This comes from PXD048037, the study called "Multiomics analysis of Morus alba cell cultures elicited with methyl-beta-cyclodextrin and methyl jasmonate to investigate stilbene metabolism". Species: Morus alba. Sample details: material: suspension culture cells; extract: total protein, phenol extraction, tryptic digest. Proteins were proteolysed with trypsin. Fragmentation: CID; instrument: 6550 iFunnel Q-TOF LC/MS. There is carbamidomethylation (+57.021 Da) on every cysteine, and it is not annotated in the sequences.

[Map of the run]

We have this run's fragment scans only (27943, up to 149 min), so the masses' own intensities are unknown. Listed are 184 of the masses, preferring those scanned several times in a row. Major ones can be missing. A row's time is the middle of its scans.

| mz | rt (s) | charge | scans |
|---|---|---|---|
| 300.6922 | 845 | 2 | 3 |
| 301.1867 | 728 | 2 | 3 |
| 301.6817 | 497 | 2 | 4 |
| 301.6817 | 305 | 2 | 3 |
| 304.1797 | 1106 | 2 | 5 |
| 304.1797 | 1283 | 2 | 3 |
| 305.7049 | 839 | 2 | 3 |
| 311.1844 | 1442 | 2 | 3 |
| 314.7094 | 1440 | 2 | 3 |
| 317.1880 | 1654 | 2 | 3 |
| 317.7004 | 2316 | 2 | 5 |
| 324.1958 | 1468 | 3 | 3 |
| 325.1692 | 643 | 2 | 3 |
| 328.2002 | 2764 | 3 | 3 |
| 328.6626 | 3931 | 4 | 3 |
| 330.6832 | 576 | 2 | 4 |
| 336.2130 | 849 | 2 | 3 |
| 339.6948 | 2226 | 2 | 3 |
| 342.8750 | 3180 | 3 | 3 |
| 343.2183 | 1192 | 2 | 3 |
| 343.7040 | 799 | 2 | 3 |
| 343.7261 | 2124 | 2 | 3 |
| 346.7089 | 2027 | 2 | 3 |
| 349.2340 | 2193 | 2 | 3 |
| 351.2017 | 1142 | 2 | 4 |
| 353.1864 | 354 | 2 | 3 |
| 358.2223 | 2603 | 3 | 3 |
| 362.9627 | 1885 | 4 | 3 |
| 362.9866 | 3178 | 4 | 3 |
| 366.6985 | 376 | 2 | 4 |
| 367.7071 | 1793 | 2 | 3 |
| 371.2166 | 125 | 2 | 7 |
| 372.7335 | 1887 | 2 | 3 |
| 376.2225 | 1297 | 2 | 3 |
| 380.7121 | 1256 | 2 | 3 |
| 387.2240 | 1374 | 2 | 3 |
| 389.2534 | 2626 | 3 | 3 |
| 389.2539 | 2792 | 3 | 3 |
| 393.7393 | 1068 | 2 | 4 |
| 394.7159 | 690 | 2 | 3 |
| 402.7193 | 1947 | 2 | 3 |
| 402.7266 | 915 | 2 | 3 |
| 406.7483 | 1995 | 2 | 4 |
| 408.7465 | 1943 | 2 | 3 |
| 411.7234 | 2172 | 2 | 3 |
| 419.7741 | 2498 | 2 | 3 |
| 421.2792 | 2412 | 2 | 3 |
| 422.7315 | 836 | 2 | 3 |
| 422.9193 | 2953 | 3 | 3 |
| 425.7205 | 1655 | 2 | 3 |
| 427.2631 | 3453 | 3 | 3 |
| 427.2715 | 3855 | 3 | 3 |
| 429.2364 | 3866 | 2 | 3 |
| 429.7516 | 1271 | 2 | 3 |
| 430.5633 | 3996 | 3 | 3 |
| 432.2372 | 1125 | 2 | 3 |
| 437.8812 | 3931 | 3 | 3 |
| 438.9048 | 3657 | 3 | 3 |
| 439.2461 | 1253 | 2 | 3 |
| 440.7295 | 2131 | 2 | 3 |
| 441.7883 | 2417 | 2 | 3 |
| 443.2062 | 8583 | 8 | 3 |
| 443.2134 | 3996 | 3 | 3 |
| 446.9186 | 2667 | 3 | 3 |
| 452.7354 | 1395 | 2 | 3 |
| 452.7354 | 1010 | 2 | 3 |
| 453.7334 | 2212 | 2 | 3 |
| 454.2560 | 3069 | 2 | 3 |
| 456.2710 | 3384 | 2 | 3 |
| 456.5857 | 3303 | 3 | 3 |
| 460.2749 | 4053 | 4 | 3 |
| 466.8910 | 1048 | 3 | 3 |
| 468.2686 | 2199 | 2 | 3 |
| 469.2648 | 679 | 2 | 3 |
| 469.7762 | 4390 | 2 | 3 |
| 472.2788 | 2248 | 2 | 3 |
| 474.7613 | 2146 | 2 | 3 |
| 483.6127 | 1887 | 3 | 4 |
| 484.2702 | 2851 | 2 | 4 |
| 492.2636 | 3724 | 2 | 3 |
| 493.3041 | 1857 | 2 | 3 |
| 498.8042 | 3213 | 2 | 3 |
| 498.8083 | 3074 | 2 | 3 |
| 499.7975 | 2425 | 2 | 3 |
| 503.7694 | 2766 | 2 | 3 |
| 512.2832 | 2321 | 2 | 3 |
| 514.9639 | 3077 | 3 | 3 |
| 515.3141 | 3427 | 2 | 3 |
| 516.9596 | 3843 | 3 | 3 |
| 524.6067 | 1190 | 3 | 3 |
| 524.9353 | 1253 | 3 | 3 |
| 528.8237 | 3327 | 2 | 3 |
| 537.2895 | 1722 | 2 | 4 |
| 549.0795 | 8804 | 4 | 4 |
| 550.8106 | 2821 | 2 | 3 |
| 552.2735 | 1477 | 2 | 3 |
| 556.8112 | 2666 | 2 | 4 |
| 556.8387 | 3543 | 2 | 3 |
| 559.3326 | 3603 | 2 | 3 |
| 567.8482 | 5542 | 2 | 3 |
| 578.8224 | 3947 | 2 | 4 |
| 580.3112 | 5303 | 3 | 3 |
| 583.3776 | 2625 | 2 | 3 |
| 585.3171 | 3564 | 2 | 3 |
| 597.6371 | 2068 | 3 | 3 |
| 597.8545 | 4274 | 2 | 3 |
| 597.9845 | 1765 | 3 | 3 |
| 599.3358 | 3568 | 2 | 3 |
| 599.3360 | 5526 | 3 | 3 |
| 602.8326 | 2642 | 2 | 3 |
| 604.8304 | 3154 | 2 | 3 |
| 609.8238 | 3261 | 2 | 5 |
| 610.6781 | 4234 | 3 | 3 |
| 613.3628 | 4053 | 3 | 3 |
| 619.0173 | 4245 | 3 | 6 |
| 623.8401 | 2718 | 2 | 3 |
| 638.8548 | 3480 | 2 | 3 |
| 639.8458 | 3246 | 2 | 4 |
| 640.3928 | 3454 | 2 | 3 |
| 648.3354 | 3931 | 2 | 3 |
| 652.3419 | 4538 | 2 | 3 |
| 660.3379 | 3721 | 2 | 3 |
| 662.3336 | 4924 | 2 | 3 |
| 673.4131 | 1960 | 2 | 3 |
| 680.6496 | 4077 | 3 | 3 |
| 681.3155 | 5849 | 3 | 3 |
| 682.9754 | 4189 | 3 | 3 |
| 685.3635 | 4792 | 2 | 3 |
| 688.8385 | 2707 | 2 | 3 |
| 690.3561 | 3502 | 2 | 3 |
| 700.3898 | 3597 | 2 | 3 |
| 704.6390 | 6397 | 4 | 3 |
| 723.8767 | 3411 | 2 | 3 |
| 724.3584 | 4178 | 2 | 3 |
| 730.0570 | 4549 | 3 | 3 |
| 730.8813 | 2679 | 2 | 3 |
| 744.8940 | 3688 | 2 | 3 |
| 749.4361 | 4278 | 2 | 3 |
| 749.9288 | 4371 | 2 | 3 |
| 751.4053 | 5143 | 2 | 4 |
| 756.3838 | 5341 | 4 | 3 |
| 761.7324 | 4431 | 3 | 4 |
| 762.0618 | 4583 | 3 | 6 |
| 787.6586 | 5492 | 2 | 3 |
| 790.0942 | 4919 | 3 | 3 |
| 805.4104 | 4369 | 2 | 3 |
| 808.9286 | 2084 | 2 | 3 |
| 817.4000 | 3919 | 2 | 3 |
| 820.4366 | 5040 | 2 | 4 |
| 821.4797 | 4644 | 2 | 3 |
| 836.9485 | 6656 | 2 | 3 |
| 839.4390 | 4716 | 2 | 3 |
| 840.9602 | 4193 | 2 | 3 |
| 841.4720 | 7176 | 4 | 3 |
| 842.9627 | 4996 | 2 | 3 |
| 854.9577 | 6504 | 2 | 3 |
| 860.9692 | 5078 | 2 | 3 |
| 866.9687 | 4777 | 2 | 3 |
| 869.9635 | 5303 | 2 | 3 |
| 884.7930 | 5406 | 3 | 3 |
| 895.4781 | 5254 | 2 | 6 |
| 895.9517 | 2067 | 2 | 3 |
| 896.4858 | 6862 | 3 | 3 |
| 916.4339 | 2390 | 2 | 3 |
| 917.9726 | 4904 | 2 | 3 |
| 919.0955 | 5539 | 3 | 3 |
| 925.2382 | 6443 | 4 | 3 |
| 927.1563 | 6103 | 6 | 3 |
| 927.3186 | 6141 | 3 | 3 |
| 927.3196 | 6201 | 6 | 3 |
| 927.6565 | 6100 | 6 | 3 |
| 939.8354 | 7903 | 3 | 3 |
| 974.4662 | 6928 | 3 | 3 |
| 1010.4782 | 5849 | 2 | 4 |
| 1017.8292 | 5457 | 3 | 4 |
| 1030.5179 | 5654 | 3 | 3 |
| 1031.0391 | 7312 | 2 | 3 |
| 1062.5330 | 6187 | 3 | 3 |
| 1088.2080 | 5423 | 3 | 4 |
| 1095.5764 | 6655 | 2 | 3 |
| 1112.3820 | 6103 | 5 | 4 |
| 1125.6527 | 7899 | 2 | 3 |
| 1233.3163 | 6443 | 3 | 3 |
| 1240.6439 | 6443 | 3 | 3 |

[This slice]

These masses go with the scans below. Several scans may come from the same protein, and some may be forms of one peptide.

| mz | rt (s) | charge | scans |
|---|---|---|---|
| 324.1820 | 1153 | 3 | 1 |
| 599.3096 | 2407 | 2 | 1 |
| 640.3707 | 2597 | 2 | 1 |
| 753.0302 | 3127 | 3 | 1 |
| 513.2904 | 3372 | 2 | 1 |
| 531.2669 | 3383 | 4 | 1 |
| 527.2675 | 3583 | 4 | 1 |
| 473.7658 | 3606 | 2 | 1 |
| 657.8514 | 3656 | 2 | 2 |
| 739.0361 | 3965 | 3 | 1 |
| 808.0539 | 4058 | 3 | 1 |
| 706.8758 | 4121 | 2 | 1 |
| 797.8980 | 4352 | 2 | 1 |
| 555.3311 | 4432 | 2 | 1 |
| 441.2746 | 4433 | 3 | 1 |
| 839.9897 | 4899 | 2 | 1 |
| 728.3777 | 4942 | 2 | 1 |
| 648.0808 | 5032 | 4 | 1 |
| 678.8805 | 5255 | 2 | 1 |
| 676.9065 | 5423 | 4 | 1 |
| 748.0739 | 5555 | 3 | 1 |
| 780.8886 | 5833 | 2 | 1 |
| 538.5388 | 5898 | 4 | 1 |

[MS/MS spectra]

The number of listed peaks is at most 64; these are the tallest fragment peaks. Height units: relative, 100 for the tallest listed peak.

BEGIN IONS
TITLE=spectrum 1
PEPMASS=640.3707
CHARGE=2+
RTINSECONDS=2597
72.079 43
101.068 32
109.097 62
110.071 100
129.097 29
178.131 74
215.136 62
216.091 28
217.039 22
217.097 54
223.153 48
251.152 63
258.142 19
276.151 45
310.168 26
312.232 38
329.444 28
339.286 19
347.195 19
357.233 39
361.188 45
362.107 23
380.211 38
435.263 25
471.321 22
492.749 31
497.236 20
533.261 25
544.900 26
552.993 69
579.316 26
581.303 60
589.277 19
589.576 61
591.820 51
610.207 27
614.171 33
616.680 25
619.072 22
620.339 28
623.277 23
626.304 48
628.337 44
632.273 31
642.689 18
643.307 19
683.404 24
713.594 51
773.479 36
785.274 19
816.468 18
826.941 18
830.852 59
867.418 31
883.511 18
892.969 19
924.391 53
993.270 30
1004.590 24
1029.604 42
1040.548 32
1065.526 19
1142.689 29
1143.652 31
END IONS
Match: HIQQLLTVAEK
Est. probability: 99%
Competing matches: -
Fragment assignments:
imm. H: 110.071
b2+: 251.152
a2+: 223.153
y2+: 276.151
imm. V: 72.079
y9+: 1029.604
y7+: 773.479
y10+: 1142.689
b5+: 620.339
b9+: 1004.590
y3+: 347.195
y2-H2O+: 258.142
y8-H2O+: 883.511
b7-H2O+: 816.468

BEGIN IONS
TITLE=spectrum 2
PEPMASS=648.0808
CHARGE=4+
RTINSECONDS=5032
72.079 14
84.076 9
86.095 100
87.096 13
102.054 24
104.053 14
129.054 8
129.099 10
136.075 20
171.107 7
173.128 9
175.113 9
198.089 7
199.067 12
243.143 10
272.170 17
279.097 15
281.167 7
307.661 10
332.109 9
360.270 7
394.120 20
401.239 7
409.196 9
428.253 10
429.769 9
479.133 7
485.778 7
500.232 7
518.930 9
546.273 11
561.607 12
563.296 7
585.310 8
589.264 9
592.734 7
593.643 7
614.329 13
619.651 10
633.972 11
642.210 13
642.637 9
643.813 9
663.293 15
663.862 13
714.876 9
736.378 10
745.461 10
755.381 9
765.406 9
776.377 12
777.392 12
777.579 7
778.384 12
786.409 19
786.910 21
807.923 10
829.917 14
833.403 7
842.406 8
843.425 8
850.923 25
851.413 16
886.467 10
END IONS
Match: YDDIVGILETDDVK[Carbamyl]DLKPLNDR
Est. probability: 25%
Competing matches: YDDIVGILETDDVKDLK[Carbamyl]PLNDR (prob. 10%)
Same sequence; the site is what is uncertain.
Fragment assignments, taking the likeliest candidate:
imm. L/I: 86.095
y14++: 850.923
imm. E: 102.054
y13++ 13C: 786.910
imm. Y: 136.075
b3+: 394.120
y13++: 786.409
b6+: 663.293
b2+: 279.097
imm. V: 72.079
y5+: 614.329
b7+: 776.377
y13-H2O++: 777.392
y7++: 428.253
y5++: 307.661
prec-NH3++++: 643.813
TDD internal: 332.109
y14-NH3++: 842.406
y8++: 485.778

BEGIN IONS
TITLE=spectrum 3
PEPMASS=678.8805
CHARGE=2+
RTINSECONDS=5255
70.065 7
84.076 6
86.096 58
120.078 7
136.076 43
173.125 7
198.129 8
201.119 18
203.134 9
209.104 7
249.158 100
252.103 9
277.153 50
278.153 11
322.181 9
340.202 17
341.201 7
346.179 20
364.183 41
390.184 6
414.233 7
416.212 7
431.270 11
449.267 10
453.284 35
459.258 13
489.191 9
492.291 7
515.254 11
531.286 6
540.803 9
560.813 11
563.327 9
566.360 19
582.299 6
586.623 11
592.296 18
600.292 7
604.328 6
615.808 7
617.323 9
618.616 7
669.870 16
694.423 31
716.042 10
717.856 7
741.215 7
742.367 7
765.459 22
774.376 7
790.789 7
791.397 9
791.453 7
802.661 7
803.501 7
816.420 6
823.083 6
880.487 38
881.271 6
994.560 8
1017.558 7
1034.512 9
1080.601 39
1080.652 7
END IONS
Match: LYSLDAGAIIHAL
Est. probability: 99%
Competing matches: -
Fragment assignments:
a2+: 249.158
imm. L/I: 86.096
b2+: 277.153
imm. Y: 136.076
b3+: 364.183
y11+: 1080.601
y9+: 880.487
y4+: 453.284
y7+: 694.423
y8+: 765.459
b3-H2O+: 346.179
y5+: 566.360
b5+: 592.296
y3+: 340.202
prec-H2O++: 669.870
b4-H2O+: 459.258
y11++: 540.803
b8+: 791.397
HA internal: 209.104
b10+: 1017.558
b12-H2O++: 604.328

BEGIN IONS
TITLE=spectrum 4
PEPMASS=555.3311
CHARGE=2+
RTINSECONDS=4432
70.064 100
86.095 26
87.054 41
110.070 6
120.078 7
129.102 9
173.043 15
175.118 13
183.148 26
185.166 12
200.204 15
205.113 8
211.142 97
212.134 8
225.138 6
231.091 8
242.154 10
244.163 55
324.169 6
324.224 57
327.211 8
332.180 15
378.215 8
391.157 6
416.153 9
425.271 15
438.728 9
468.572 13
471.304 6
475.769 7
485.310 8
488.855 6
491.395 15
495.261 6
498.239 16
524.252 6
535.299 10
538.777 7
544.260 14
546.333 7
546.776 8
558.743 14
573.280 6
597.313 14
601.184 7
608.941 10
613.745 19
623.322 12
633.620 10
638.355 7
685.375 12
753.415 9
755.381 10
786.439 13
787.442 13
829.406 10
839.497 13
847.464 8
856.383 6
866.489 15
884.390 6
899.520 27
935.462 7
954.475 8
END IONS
Match: PLLTEAGALPK
Est. probability: 98%
Competing matches: -
Fragment assignments:
imm. P: 70.064
b2+: 211.142
b3+: 324.224
y2+: 244.163
y9+: 899.520
imm. L/I: 86.095
a2+: 183.148
b4+: 425.271
b9+: 866.489
y8+: 786.439
y7+: 685.375
b8+: 753.415
y1-H2O+: 129.102
y5+: 485.310
prec-H2O++: 546.333

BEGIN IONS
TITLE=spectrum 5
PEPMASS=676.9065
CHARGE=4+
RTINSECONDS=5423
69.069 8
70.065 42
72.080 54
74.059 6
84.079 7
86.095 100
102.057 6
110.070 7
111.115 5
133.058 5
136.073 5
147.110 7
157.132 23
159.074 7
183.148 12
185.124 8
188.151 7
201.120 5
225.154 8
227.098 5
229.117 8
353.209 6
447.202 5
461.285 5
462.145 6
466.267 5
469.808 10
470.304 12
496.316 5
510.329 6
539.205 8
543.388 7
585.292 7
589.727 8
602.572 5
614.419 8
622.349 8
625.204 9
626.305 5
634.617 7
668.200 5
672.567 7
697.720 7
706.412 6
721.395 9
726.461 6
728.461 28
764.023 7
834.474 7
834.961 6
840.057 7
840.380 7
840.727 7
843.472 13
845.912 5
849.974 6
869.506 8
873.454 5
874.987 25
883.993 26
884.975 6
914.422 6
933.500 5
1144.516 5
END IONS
Match: VGLLHTLATLPTHPESVPINALIAVK
Est. probability: 90%
Competing matches: -
Fragment assignments:
imm. L/I: 86.095
imm. V: 72.080
imm. P: 70.065
y7+: 728.461
b17++: 883.993
b17-H2O++: 874.987
y16++: 843.472
y9++: 469.808
b21+++: 721.395
y6+: 614.419
y5+: 543.388
imm. H: 110.070
imm. K-NH3: 84.079
b20+++: 697.720
y1+: 147.110
b16++: 834.474
y1++: 74.059
y16-NH3++: 834.961
y9-NH3++: 461.285

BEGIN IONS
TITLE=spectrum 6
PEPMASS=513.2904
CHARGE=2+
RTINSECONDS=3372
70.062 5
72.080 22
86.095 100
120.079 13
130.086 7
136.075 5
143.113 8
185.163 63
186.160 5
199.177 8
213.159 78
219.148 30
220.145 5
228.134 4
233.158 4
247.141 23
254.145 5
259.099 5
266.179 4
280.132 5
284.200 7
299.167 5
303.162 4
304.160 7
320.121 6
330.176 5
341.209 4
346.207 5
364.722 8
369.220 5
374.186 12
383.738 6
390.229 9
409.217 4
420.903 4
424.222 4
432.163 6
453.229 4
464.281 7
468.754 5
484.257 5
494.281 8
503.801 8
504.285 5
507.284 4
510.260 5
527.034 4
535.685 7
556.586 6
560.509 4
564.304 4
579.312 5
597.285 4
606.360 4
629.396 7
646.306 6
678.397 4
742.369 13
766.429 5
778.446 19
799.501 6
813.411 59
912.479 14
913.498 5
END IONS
Match: IVAYDFGIK
Est. probability: 98%
Competing matches: -
Fragment assignments:
imm. L/I: 86.095
b2+: 213.159
a2+: 185.163
y7+: 813.411
imm. V: 72.080
y8+: 912.479
y6+: 742.369
imm. F: 120.079
y1-NH3+: 130.086
b3+: 284.200
y4+: 464.281
DFG internal: 320.121
y5+: 579.312
imm. Y: 136.075
prec-H2O++: 504.285

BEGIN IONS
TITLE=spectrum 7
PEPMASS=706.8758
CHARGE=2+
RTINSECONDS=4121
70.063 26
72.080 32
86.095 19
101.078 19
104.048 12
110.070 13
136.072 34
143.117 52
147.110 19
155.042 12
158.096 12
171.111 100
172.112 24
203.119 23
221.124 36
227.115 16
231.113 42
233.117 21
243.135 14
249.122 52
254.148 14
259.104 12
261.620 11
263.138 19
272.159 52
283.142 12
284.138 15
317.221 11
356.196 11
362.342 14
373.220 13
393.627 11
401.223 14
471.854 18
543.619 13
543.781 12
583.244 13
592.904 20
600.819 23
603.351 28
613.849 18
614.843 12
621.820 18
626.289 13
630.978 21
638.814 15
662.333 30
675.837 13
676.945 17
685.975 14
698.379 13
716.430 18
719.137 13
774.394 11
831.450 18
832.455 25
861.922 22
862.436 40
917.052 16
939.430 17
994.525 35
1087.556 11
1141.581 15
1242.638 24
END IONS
Match: AVTFYDLGSAAGLK
Est. probability: 99%
Competing matches: -
Fragment assignments:
b2+: 171.111
a2+: 143.117
b3+: 272.159
y10+: 994.525
imm. V: 72.080
y7+: 603.351
y12+: 1242.638
imm. L/I: 86.095
y1+: 147.110
y12++: 621.820
y9+: 831.450
y8+: 716.430
y11+: 1141.581
b4-H2O+: 401.223
b3-H2O+: 254.148
y3+: 317.221

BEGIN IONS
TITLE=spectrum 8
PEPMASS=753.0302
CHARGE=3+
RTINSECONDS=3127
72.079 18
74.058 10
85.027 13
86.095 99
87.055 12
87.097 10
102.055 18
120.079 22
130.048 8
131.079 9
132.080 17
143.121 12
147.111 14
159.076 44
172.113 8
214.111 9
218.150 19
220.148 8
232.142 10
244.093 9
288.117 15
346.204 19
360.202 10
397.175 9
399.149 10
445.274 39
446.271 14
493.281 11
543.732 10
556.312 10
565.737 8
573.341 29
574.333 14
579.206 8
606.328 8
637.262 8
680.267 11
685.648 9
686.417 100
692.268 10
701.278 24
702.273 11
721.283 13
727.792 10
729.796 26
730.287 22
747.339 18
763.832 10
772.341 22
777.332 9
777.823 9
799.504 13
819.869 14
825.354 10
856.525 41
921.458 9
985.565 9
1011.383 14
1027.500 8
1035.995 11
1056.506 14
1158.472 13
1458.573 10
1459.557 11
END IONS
Match: DATEVNHEDFNEGIIQVQAK
Est. probability: 99%
Competing matches: -
Fragment assignments:
y6+: 686.417
imm. L/I: 86.095
a2+: 159.076
y8+: 856.525
y4+: 445.274
y5+: 573.341
b13++: 729.796
b12++: 701.278
imm. F: 120.079
y3+: 346.204
y2+: 218.150
prec-NH3+++: 747.339
imm. E: 102.055
imm. V: 72.079
b3+: 288.117
b9+: 1011.383
y1+: 147.111
b10+: 1158.472
y7+: 799.504
b13-NH3++: 721.283
imm. N: 87.055
y18++: 1035.995
y9++: 493.281
b12-H2O++: 692.268
b4-H2O+: 399.149
imm. L/I 13C: 87.097
y5-NH3+: 556.312
b13+: 1458.573
NE internal: 244.093
b14-NH3++: 777.823
b14-H2O++: 777.332
y9+: 985.565
y18-NH3++: 1027.500

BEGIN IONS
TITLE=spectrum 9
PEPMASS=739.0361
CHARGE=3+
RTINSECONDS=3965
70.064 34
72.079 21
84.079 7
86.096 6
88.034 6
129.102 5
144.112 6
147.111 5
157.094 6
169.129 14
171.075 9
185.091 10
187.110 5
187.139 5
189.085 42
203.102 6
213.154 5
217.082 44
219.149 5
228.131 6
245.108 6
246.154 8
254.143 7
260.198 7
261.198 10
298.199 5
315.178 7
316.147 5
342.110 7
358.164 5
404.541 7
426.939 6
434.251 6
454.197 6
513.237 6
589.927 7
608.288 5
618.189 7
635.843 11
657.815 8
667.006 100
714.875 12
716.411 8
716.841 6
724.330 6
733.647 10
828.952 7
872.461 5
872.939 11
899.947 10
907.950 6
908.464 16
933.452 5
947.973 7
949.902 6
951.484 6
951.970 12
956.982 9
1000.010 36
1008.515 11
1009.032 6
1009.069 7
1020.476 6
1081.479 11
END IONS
Match: SEPSASVELNSHNFDELVIK
Est. probability: 90%
Competing matches: -
Fragment assignments:
y18+++: 667.006
b2+: 217.082
a2+: 189.085
y18++: 1000.010
imm. P: 70.064
imm. V: 72.079
y12++: 714.875
y6+: 716.411
y2+: 260.198
y17++: 951.484
imm. L/I: 86.096
y16++: 907.950
b5-H2O+: 454.197
y15++: 872.461
y1+: 147.111
y1-H2O+: 129.102

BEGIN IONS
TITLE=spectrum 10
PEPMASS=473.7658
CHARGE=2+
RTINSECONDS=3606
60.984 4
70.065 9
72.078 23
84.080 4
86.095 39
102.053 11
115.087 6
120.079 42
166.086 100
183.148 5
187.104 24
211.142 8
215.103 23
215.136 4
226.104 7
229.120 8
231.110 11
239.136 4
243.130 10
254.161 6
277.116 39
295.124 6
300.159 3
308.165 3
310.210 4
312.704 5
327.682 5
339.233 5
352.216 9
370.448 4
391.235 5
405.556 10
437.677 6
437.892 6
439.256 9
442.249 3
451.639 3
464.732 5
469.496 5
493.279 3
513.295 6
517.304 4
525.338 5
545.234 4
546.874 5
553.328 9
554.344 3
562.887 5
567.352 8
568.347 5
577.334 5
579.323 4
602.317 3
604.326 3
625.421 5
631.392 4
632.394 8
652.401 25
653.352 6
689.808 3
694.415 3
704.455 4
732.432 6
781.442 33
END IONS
Match: DVKPIVEF
Est. probability: 95%
Competing matches: -
Fragment assignments:
y1+: 166.086
imm. F: 120.079
imm. L/I: 86.095
y2-H2O+: 277.116
b7+: 781.442
b6+: 652.401
a2+: 187.104
b2+: 215.103
imm. V: 72.078
imm. E: 102.053
imm. P: 70.065
b5+: 553.328
PIVE internal: 439.256
PI internal: 211.142
VE internal: 229.120
y2+: 295.124
y6+: 732.432
PI-CO internal: 183.148
a5+: 525.338
imm. K-NH3: 84.080
PIV internal: 310.210
y5+: 604.326

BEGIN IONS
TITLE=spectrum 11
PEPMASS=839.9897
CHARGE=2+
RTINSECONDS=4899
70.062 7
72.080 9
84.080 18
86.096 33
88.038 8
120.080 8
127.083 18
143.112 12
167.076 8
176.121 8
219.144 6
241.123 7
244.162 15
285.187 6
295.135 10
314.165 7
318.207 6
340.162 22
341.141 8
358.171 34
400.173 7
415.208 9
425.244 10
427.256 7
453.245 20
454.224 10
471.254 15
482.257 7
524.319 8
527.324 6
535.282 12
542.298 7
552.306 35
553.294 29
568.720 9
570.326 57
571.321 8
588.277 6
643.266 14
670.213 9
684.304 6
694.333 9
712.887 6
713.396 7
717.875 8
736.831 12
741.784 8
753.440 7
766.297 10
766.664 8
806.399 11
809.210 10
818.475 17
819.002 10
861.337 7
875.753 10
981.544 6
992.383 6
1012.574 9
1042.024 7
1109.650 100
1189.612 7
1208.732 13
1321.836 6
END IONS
Match: [Carbamyl]-EGKLVPLLTEAGALPK
Est. probability: 35%
Competing matches: -
Fragment assignments:
y11+: 1109.650
b5+: 570.326
b5-H2O+: 552.306
b3+: 358.171
imm. L/I: 86.096
b5-NH3+: 553.294
b3-H2O+: 340.162
b4-H2O+: 453.245
imm. K-NH3: 84.080
b4+: 471.254
y2+: 244.162
y12+: 1208.732
b4-NH3+: 454.224
imm. V: 72.080
b3-NH3+: 341.141
imm. P: 70.062

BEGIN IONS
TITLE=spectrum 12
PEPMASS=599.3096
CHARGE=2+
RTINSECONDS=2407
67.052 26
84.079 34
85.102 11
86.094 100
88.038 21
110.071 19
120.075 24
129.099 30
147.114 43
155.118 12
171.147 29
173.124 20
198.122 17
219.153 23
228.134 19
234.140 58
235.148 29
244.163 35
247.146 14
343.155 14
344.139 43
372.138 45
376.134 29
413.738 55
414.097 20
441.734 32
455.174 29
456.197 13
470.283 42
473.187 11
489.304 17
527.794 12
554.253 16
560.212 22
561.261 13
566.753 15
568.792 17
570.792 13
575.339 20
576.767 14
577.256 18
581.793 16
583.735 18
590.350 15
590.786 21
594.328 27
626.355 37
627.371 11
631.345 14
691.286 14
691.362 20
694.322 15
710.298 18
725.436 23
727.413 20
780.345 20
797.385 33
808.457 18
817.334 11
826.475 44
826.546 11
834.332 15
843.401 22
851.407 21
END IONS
Match: [Formyl]-DDITVHAALSK
Est. probability: 90%
Competing matches: -
Fragment assignments:
imm. L/I: 86.094
y8++: 413.738
b3+: 372.138
y8+: 826.475
a3+: 344.139
y1+: 147.114
y9++: 470.283
y6+: 626.355
imm. K-NH3: 84.079
b4-H2O+: 455.174
y7+: 725.436
prec-NH3++: 590.786
imm. D: 88.038
b7+: 780.345
imm. H: 110.071
y8-H2O+: 808.457
y5+: 489.304
b5-H2O+: 554.253
y10++: 527.794
b4+: 473.187

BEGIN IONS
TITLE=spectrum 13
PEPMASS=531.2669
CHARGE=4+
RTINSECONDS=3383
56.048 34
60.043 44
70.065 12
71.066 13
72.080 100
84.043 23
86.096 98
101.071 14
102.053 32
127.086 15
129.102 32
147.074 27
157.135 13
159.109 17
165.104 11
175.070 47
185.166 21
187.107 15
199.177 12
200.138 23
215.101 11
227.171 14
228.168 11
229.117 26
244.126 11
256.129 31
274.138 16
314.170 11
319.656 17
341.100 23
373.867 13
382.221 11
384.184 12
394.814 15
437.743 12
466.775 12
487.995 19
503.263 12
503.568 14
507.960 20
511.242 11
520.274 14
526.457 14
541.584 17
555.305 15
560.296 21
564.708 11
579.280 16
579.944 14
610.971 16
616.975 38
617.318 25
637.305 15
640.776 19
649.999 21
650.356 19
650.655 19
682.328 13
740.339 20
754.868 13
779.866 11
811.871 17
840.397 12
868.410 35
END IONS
Match: SSVLLDVKPWDDETDM[Oxidation]KK
Est. probability: 90%
Competing matches: -
Fragment assignments:
imm. V: 72.080
imm. L/I: 86.096
b2+: 175.070
imm. S: 60.043
y15+++: 616.975
y14++: 868.410
y1-H2O+: 129.102
b3-H2O+: 256.129
a2+: 147.074
y16+++: 649.999
y10++: 640.776
y13+++: 541.584
y5++: 319.656
y13++: 811.871
y14+++: 579.280
b3+: 274.138
y6++: 384.184
imm. P: 70.065

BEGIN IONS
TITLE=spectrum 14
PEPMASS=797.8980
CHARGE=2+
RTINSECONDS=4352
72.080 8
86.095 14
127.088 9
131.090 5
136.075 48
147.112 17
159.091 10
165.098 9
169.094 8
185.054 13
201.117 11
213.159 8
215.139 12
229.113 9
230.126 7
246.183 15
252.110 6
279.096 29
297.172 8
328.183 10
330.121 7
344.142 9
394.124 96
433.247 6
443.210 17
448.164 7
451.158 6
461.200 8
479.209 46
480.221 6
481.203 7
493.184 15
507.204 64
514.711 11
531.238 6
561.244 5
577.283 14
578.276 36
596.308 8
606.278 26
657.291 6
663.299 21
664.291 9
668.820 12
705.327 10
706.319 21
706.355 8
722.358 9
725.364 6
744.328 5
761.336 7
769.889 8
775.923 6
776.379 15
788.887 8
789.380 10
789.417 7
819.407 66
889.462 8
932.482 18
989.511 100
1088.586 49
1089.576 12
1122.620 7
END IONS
Match: YDDIVGILETDDVK
Est. probability: 99%
Competing matches: -
Fragment assignments:
y9+: 989.511
b3+: 394.124
y7+: 819.407
b4+: 507.204
y10+: 1088.586
imm. Y: 136.075
a4+: 479.209
a5+: 578.276
b2+: 279.096
b5+: 606.278
b6+: 663.299
y6+: 706.319
y8+: 932.482
y1+: 147.112
DDIV internal: 443.210
b7+: 776.379
y2+: 246.183
y5+: 577.283
imm. L/I: 86.095
prec-NH3++: 789.380
DIV internal: 328.183
DDI internal: 344.142
imm. V: 72.080
b8+: 889.462
IV internal: 213.159
prec-H2O++: 788.887

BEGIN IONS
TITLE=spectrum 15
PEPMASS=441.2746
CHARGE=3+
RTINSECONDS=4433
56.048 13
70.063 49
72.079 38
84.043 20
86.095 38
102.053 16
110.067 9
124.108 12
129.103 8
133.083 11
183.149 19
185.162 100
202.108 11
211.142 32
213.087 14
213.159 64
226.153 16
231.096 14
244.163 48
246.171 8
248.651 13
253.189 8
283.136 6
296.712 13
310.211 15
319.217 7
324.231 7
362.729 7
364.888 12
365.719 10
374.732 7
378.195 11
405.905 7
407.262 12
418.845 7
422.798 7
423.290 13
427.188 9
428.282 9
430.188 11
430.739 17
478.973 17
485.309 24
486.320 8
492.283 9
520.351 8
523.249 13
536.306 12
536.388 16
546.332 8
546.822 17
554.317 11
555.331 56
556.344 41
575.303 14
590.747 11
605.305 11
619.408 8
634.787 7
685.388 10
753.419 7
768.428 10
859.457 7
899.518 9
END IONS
Compared with scan 4, the neutral mass is about 212.15 Da heavier. Shared peaks include that scan's y2+, y5+, y7+ and y9+. Moved by the same mass: that scan's b2+ to 423.290 (b4+ here), b3+ to 536.388 (b5+ here).
Match: LVPLLTEAGALPK
Est. probability: 99%
Competing matches: -
Fragment assignments:
a2+: 185.162
b2+: 213.159
y11++: 555.331
imm. P: 70.063
y2+: 244.163
y6+: 556.344
imm. V: 72.079
imm. L/I: 86.095
PL internal: 211.142
y5+: 485.309
imm. E-H2O: 84.043
PL-CO internal: 183.149
y11-NH3++: 546.822
y2-H2O+: 226.153
b5+: 536.388
b3+: 310.211
TE-H2O internal: 213.087
TE internal: 231.096
b4+: 423.290
PLLTE internal: 554.317
y8-H2O+: 768.428
y7+: 685.388
y9+: 899.518
y4+: 428.282
y11-H2O++: 546.332
y1-H2O+: 129.103
b6-H2O+: 619.408

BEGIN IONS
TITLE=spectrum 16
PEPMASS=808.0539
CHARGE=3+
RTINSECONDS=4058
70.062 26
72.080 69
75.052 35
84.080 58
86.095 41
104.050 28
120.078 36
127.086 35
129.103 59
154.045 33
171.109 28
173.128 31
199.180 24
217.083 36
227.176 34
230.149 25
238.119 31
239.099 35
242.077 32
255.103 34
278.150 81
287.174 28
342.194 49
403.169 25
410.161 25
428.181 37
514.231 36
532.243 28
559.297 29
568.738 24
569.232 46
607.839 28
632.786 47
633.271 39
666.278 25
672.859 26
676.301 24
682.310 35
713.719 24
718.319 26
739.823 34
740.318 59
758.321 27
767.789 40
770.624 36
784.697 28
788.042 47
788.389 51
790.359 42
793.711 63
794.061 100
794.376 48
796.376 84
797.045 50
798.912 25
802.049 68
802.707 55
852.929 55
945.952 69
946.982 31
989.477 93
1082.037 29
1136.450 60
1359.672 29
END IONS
Match: [Carbamyl]-ESGKSSVLLDVKPWDDETDMK
Est. probability: 20%
Competing matches: ESGK[Carbamyl]SSVLLDVKPWDDETDMK (prob. 15%)
Same sequence; the site is what is uncertain.
Fragment assignments, taking the likeliest candidate:
y17++: 989.477
y13++: 796.376
y2+: 278.150
imm. V: 72.080
y16++: 945.952
prec-H2O+++: 802.049
y9+: 1136.450
y12++ 13C: 740.318
y1-H2O+: 129.103
imm. K-NH3: 84.080
y10++: 632.786
imm. L/I: 86.095
b4-NH3+: 428.181
b5-H2O+: 514.231
y11++: 682.310
y12++: 739.823
b2-H2O+: 242.077
y19++: 1082.037
b5+: 532.243
imm. M: 104.050
y9++: 568.738

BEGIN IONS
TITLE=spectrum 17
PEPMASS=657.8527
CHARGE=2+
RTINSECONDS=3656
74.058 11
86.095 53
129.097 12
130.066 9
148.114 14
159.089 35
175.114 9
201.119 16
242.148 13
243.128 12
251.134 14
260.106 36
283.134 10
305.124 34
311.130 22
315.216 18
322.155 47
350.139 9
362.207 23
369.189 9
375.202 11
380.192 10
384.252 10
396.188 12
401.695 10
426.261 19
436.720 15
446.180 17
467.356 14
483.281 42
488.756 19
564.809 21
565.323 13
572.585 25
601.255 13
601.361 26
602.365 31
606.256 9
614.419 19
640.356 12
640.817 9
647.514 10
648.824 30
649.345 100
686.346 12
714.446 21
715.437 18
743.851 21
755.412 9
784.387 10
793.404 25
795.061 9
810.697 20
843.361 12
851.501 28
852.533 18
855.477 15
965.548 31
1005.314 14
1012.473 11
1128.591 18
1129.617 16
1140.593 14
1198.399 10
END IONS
Match: WYNHIEALLR
Est. probability: 99%
Competing matches: -
Fragment assignments:
prec-NH3++: 649.345
imm. L/I: 86.095
a2+: 322.155
y8++: 483.281
imm. W: 159.089
y8+: 965.548
y7+: 851.501
y5+: 601.361
y6+: 714.446
y9++: 564.809
y7++: 426.261
b3-H2O+: 446.180
b9+: 1140.593
b4+: 601.255
HIE internal: 380.192

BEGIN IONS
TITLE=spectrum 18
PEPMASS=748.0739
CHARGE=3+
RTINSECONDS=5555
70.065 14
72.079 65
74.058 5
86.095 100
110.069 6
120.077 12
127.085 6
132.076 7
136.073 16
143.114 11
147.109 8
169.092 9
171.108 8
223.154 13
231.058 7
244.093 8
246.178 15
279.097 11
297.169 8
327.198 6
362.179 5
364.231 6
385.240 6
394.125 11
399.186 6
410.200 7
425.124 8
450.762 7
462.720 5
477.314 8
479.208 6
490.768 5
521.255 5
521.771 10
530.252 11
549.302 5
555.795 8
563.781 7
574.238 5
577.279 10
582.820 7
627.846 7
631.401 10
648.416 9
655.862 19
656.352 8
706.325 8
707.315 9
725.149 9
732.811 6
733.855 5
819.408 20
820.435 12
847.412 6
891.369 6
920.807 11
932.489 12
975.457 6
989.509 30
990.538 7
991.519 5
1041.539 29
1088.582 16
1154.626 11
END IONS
Relative to scan 14, the neutral mass is about 647.42 Da heavier. Recurring here: that scan's y2+, y5+, y6+, y7+, y8+, y9+ and y10+. Shifted by that mass: scan 14's b3+ to 1041.539 (b8+ here), b4+ to 1154.626 (b9+ here).
Match: HLILK[Carbamyl]YDDIVGILETDDVK
Est. probability: 90%
Competing matches: -
Fragment assignments:
imm. L/I: 86.095
imm. V: 72.079
y9+: 989.509
b8+: 1041.539
y7+: 819.408
b11++: 655.862
y10+: 1088.582
imm. Y: 136.073
y2+: 246.178
a2+: 223.154
y8+: 932.489
YD internal: 279.097
YDD internal: 394.125
b9+: 1154.626
y5+: 577.279
b5-NH3+: 631.401
b5+: 648.416
b4+: 477.314
y6+: 706.325
DD internal: 231.058
b3+: 364.231
imm. H: 110.069

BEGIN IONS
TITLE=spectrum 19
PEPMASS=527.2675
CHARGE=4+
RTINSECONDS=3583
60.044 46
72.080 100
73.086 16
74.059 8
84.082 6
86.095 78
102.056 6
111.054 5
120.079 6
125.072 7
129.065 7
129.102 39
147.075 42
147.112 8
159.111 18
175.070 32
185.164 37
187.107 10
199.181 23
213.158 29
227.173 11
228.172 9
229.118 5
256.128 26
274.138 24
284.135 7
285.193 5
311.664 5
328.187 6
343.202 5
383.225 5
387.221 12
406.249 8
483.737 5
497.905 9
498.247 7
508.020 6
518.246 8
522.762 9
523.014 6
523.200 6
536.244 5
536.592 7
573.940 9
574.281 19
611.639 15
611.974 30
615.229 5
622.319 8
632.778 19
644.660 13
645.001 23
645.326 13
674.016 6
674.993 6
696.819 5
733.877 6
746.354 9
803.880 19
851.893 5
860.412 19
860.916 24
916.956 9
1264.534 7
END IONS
Compared with scan 13, the neutral mass is about 16.00 Da lighter. Shared peaks include scan 13's b2+ and b3+. Shifted by that mass, divided by the ion's charge: that scan's y5++ to 311.664, y10++ to 632.778, y13++ to 803.880, y13+++ to 536.244, y14++ to 860.412.
Match: SSVLLDVKPWDDETDMKK
Est. probability: 99%
Competing matches: -
Fragment assignments:
imm. V: 72.080
imm. L/I: 86.095
a1+: 60.044
a2+: 147.075
y1-H2O+: 129.102
VL-CO internal: 185.164
b2+: 175.070
y15+++ 13C: 611.974
VL internal: 213.158
b3-H2O+: 256.128
b3+: 274.138
y14++ 13C: 860.916
LL-CO internal: 199.181
y14++: 860.412
y13++: 803.880
y10++: 632.778
SV-CO internal: 159.111
y15+++: 611.639
y16+++: 644.660
b4+: 387.221
LL internal: 227.173
SV internal: 187.107
y14+++: 573.940
prec-H2O++++: 522.762
y12+++: 497.905
y15++: 916.956
y12++: 746.354
y1++: 74.059
y5+: 622.319
y3+: 406.249
y1+: 147.112
y10+: 1264.534
LDV internal: 328.187
prec-NH3++++: 523.014
y5++: 311.664
LD internal: 229.118
y11++: 696.819
y13+++: 536.244
y14-NH3++: 851.893

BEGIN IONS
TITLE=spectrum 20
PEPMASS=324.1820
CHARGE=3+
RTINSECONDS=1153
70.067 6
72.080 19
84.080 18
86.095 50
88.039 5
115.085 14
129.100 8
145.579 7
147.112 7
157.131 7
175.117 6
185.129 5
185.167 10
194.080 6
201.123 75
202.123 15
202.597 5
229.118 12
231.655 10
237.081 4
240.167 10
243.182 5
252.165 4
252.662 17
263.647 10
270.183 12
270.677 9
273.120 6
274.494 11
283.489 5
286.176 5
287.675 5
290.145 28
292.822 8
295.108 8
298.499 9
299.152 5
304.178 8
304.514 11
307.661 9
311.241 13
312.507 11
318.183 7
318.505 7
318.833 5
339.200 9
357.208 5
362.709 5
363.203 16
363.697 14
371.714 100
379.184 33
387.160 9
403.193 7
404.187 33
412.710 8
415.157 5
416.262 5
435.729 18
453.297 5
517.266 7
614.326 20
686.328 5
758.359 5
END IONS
Match: DLKPLNDR
Est. probability: 99%
Competing matches: -
Fragment assignments:
y6++: 371.714
a2+: 201.123
imm. L/I: 86.095
y3+: 404.187
y2+: 290.145
y5+: 614.326
imm. K-NH3: 84.080
y6-NH3++: 363.203
b2+: 229.118
b3-H2O+: 339.200
y5++: 307.661
y3-NH3+: 387.160
y2++: 145.579
prec-H2O+++: 318.183
y4+: 517.266
prec-NH3+++: 318.505
y2-NH3+: 273.120
imm. P: 70.067
y1+: 175.117
y6-H2O++: 362.709
y5-NH3++: 299.152
y3++: 202.597
a1+: 88.039
b3+: 357.208

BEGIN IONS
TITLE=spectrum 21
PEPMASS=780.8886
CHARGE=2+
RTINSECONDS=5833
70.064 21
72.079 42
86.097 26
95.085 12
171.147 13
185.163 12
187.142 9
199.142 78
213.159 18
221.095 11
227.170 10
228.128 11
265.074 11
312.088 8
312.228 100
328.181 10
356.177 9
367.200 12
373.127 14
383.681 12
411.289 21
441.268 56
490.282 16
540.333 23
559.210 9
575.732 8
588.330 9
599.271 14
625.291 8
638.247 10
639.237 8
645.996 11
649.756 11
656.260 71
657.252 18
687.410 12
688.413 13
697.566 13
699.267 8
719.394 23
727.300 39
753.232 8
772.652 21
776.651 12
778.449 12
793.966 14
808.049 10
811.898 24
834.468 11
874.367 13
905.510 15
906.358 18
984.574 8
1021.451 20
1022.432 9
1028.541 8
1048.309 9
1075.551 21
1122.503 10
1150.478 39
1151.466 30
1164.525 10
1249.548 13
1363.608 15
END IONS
Match: VVLVEFFAPWCGH
Est. probability: 99%
Competing matches: -
Fragment assignments:
b3+: 312.228
b2+: 199.142
y5+: 656.260
VLVE internal: 441.268
imm. V: 72.079
y6+: 727.300
y9+: 1150.478
imm. L/I: 86.097
b5+: 540.333
b4+: 411.289
imm. P: 70.064
y8+: 1021.451
VL internal: 213.159
b8+: 905.510
y3+: 373.127
y7+: 874.367
a2+: 171.147
y10+: 1249.548
VL-CO internal: 185.163
b6+: 687.410
b7+: 834.468
y4+: 559.210
y9++: 575.732
b9-H2O+: 984.574

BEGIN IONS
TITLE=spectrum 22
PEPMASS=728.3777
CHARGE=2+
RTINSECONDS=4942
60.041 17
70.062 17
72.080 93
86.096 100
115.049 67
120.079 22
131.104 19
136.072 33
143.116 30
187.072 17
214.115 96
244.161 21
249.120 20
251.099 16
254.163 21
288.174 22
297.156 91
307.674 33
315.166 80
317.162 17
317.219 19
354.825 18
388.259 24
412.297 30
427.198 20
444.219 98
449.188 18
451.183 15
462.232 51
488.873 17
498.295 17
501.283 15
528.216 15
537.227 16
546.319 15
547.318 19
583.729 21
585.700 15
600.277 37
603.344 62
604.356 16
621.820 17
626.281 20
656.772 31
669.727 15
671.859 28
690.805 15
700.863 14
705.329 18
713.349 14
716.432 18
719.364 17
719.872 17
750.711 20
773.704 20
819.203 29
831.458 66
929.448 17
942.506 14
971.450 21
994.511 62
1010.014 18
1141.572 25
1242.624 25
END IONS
Compared with scan 7, the neutral mass is about 43.00 Da heavier. The peaks in common include scan 7's y3+, y7+, y8+, y9+, y10+, y11+, y12+ and y12++. Moved by the same mass: that scan's b2+ to 214.115, b3+ to 315.166.
Match: [Carbamyl]-AVTFYDLGSAAGLK
Est. probability: 90%
Competing matches: -
Fragment assignments:
imm. L/I: 86.096
b4-H2O+: 444.219
b2+: 214.115
imm. V: 72.080
b3-H2O+: 297.156
b3+: 315.166
b1+: 115.049
y9+: 831.458
y10+: 994.511
y7+: 603.344
b4+: 462.232
y12+: 1242.624
y11+: 1141.572
y4+: 388.259
imm. F: 120.079
y3+: 317.219
y8+: 716.432
prec-NH3++: 719.872
prec-H2O++: 719.364
y12++: 621.820
y6+: 546.319

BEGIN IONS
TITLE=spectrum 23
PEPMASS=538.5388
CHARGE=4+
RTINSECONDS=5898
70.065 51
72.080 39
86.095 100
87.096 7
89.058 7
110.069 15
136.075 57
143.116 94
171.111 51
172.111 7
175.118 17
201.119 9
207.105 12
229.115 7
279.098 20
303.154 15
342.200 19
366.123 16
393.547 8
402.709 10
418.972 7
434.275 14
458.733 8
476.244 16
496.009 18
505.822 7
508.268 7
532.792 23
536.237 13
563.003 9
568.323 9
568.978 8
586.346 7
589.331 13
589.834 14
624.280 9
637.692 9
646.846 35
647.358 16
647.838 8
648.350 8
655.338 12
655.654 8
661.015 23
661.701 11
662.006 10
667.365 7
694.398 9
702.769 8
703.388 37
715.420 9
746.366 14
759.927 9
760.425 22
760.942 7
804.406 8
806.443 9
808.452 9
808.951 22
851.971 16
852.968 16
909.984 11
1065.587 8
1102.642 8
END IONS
Match: AVYDSPILDLLFHGAQVHR
Est. probability: 99%
Competing matches: -
Fragment assignments:
imm. L/I: 86.095
a2+: 143.116
imm. Y: 136.075
imm. P: 70.065
b2+: 171.111
imm. V: 72.080
y12++: 703.388
y11++: 646.846
y17+++: 661.015
y9++: 532.792
YD internal: 279.098
ILD internal: 342.200
y17++++: 496.009
y1+: 175.118
y8++: 476.244
y15++: 851.971
imm. H: 110.069
b7+: 746.366
y10++ 13C: 589.834
y10++: 589.331
b5+: 536.237
y7++: 402.709
y13++: 759.927
y15+++: 568.323
y14++: 808.452
y6+: 667.365
LD internal: 229.115

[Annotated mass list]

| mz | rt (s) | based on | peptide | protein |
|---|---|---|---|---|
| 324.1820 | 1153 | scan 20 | DLKPLNDR | 20 kDa chaperonin, chloroplastic (W9R4V1) |
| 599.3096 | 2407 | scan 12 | [Formyl]-DDITVHAALSK | Elongation factor 1-delta (W9RY62) |
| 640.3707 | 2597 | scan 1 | HIQQLLTVAEK | protein disulfide-isomerase (W9SCL0) |
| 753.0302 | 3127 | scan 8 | DATEVNHEDFNEGIIQVQAK | 26S protease regulatory subunit 6A-A-like protein (W9RKL9) |
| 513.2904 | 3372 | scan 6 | IVAYDFGIK | Carbamoyl phosphate synthase small chain, chloroplastic (W9QRH7) |
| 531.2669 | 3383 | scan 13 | SSVLLDVKPWDDETDM[Oxidation]KK | Elongation factor 1-delta (W9RY62) |
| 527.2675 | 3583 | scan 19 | SSVLLDVKPWDDETDMKK | Elongation factor 1-delta (W9RY62) |
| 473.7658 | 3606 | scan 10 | DVKPIVEF | protein disulfide-isomerase (W9SCL0) |
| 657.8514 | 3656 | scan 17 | WYNHIEALLR | Elongation factor 1-delta (W9RY62) |
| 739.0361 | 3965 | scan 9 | SEPSASVELNSHNFDELVIK | protein disulfide-isomerase (W9SCL0) |
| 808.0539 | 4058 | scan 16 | [Carbamyl]-ESGKSSVLLDVKPWDDETDMK (only a guess) | Elongation factor 1-delta (W9RY62), if the peptide is right |
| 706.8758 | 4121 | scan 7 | AVTFYDLGSAAGLK | Elongation factor 1-delta (W9RY62) |
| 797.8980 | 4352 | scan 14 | YDDIVGILETDDVK | 20 kDa chaperonin, chloroplastic (W9R4V1) |
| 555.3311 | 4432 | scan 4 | PLLTEAGALPK | Glutaredoxin (X2C0H0) |
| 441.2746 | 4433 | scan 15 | LVPLLTEAGALPK | Glutaredoxin (X2C0H0) |
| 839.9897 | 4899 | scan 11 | [Carbamyl]-EGKLVPLLTEAGALPK (only a guess) | Glutaredoxin (X2C0H0), if the peptide is right |
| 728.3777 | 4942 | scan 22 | [Carbamyl]-AVTFYDLGSAAGLK | Elongation factor 1-delta (W9RY62) |
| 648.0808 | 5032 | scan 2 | YDDIVGILETDDVK[Carbamyl]DLKPLNDR (only a guess) | 20 kDa chaperonin, chloroplastic (W9R4V1), if the peptide is right |
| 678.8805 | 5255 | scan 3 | LYSLDAGAIIHAL | RACK1-like protein (A0A192GQJ1) |
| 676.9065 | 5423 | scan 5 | VGLLHTLATLPTHPESVPINALIAVK | biotin synthase (W9RFB7) |
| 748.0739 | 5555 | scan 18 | HLILK[Carbamyl]YDDIVGILETDDVK | 20 kDa chaperonin, chloroplastic (W9R4V1) |
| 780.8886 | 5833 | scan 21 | VVLVEFFAPWCGH | protein disulfide-isomerase (W9SCL0) |
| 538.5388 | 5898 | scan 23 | AVYDSPILDLLFHGAQVHR | biotin synthase (W9RFB7) |

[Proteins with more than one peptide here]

- Scans 1, 9, 10 and 21: 4 peptides of protein disulfide-isomerase (L484_009835, W9SCL0, Morus notabilis). These scans cover residues 52-64, 125-132, 157-176 and 313-323 of its 439 residues.
- Scans 4 and 15: 2 peptides of Glutaredoxin (X2C0H0, Morus alba). These scans cover residues 11-23 of its 26 residues. Scan 11 may belong here too.
- Scans 5 and 23: 2 peptides of biotin synthase (L484_024696, W9RFB7, Morus notabilis). These scans cover residues 50-68 and 241-266 of its 376 residues.
- Scans 7, 12, 13, 17, 19 and 22: 4 peptides of Elongation factor 1-delta (L484_005497, W9RY62, Morus notabilis). These scans cover residues 2-15, 35-45, 57-66 and 139-156 of its 241 residues. Scan 16 may belong here too.
- Scans 14, 18 and 20: 3 peptides of 20 kDa chaperonin, chloroplastic (L484_004086, W9R4V1, Morus notabilis). These scans cover residues 142-168 of its 255 residues. Scan 2 may belong here too.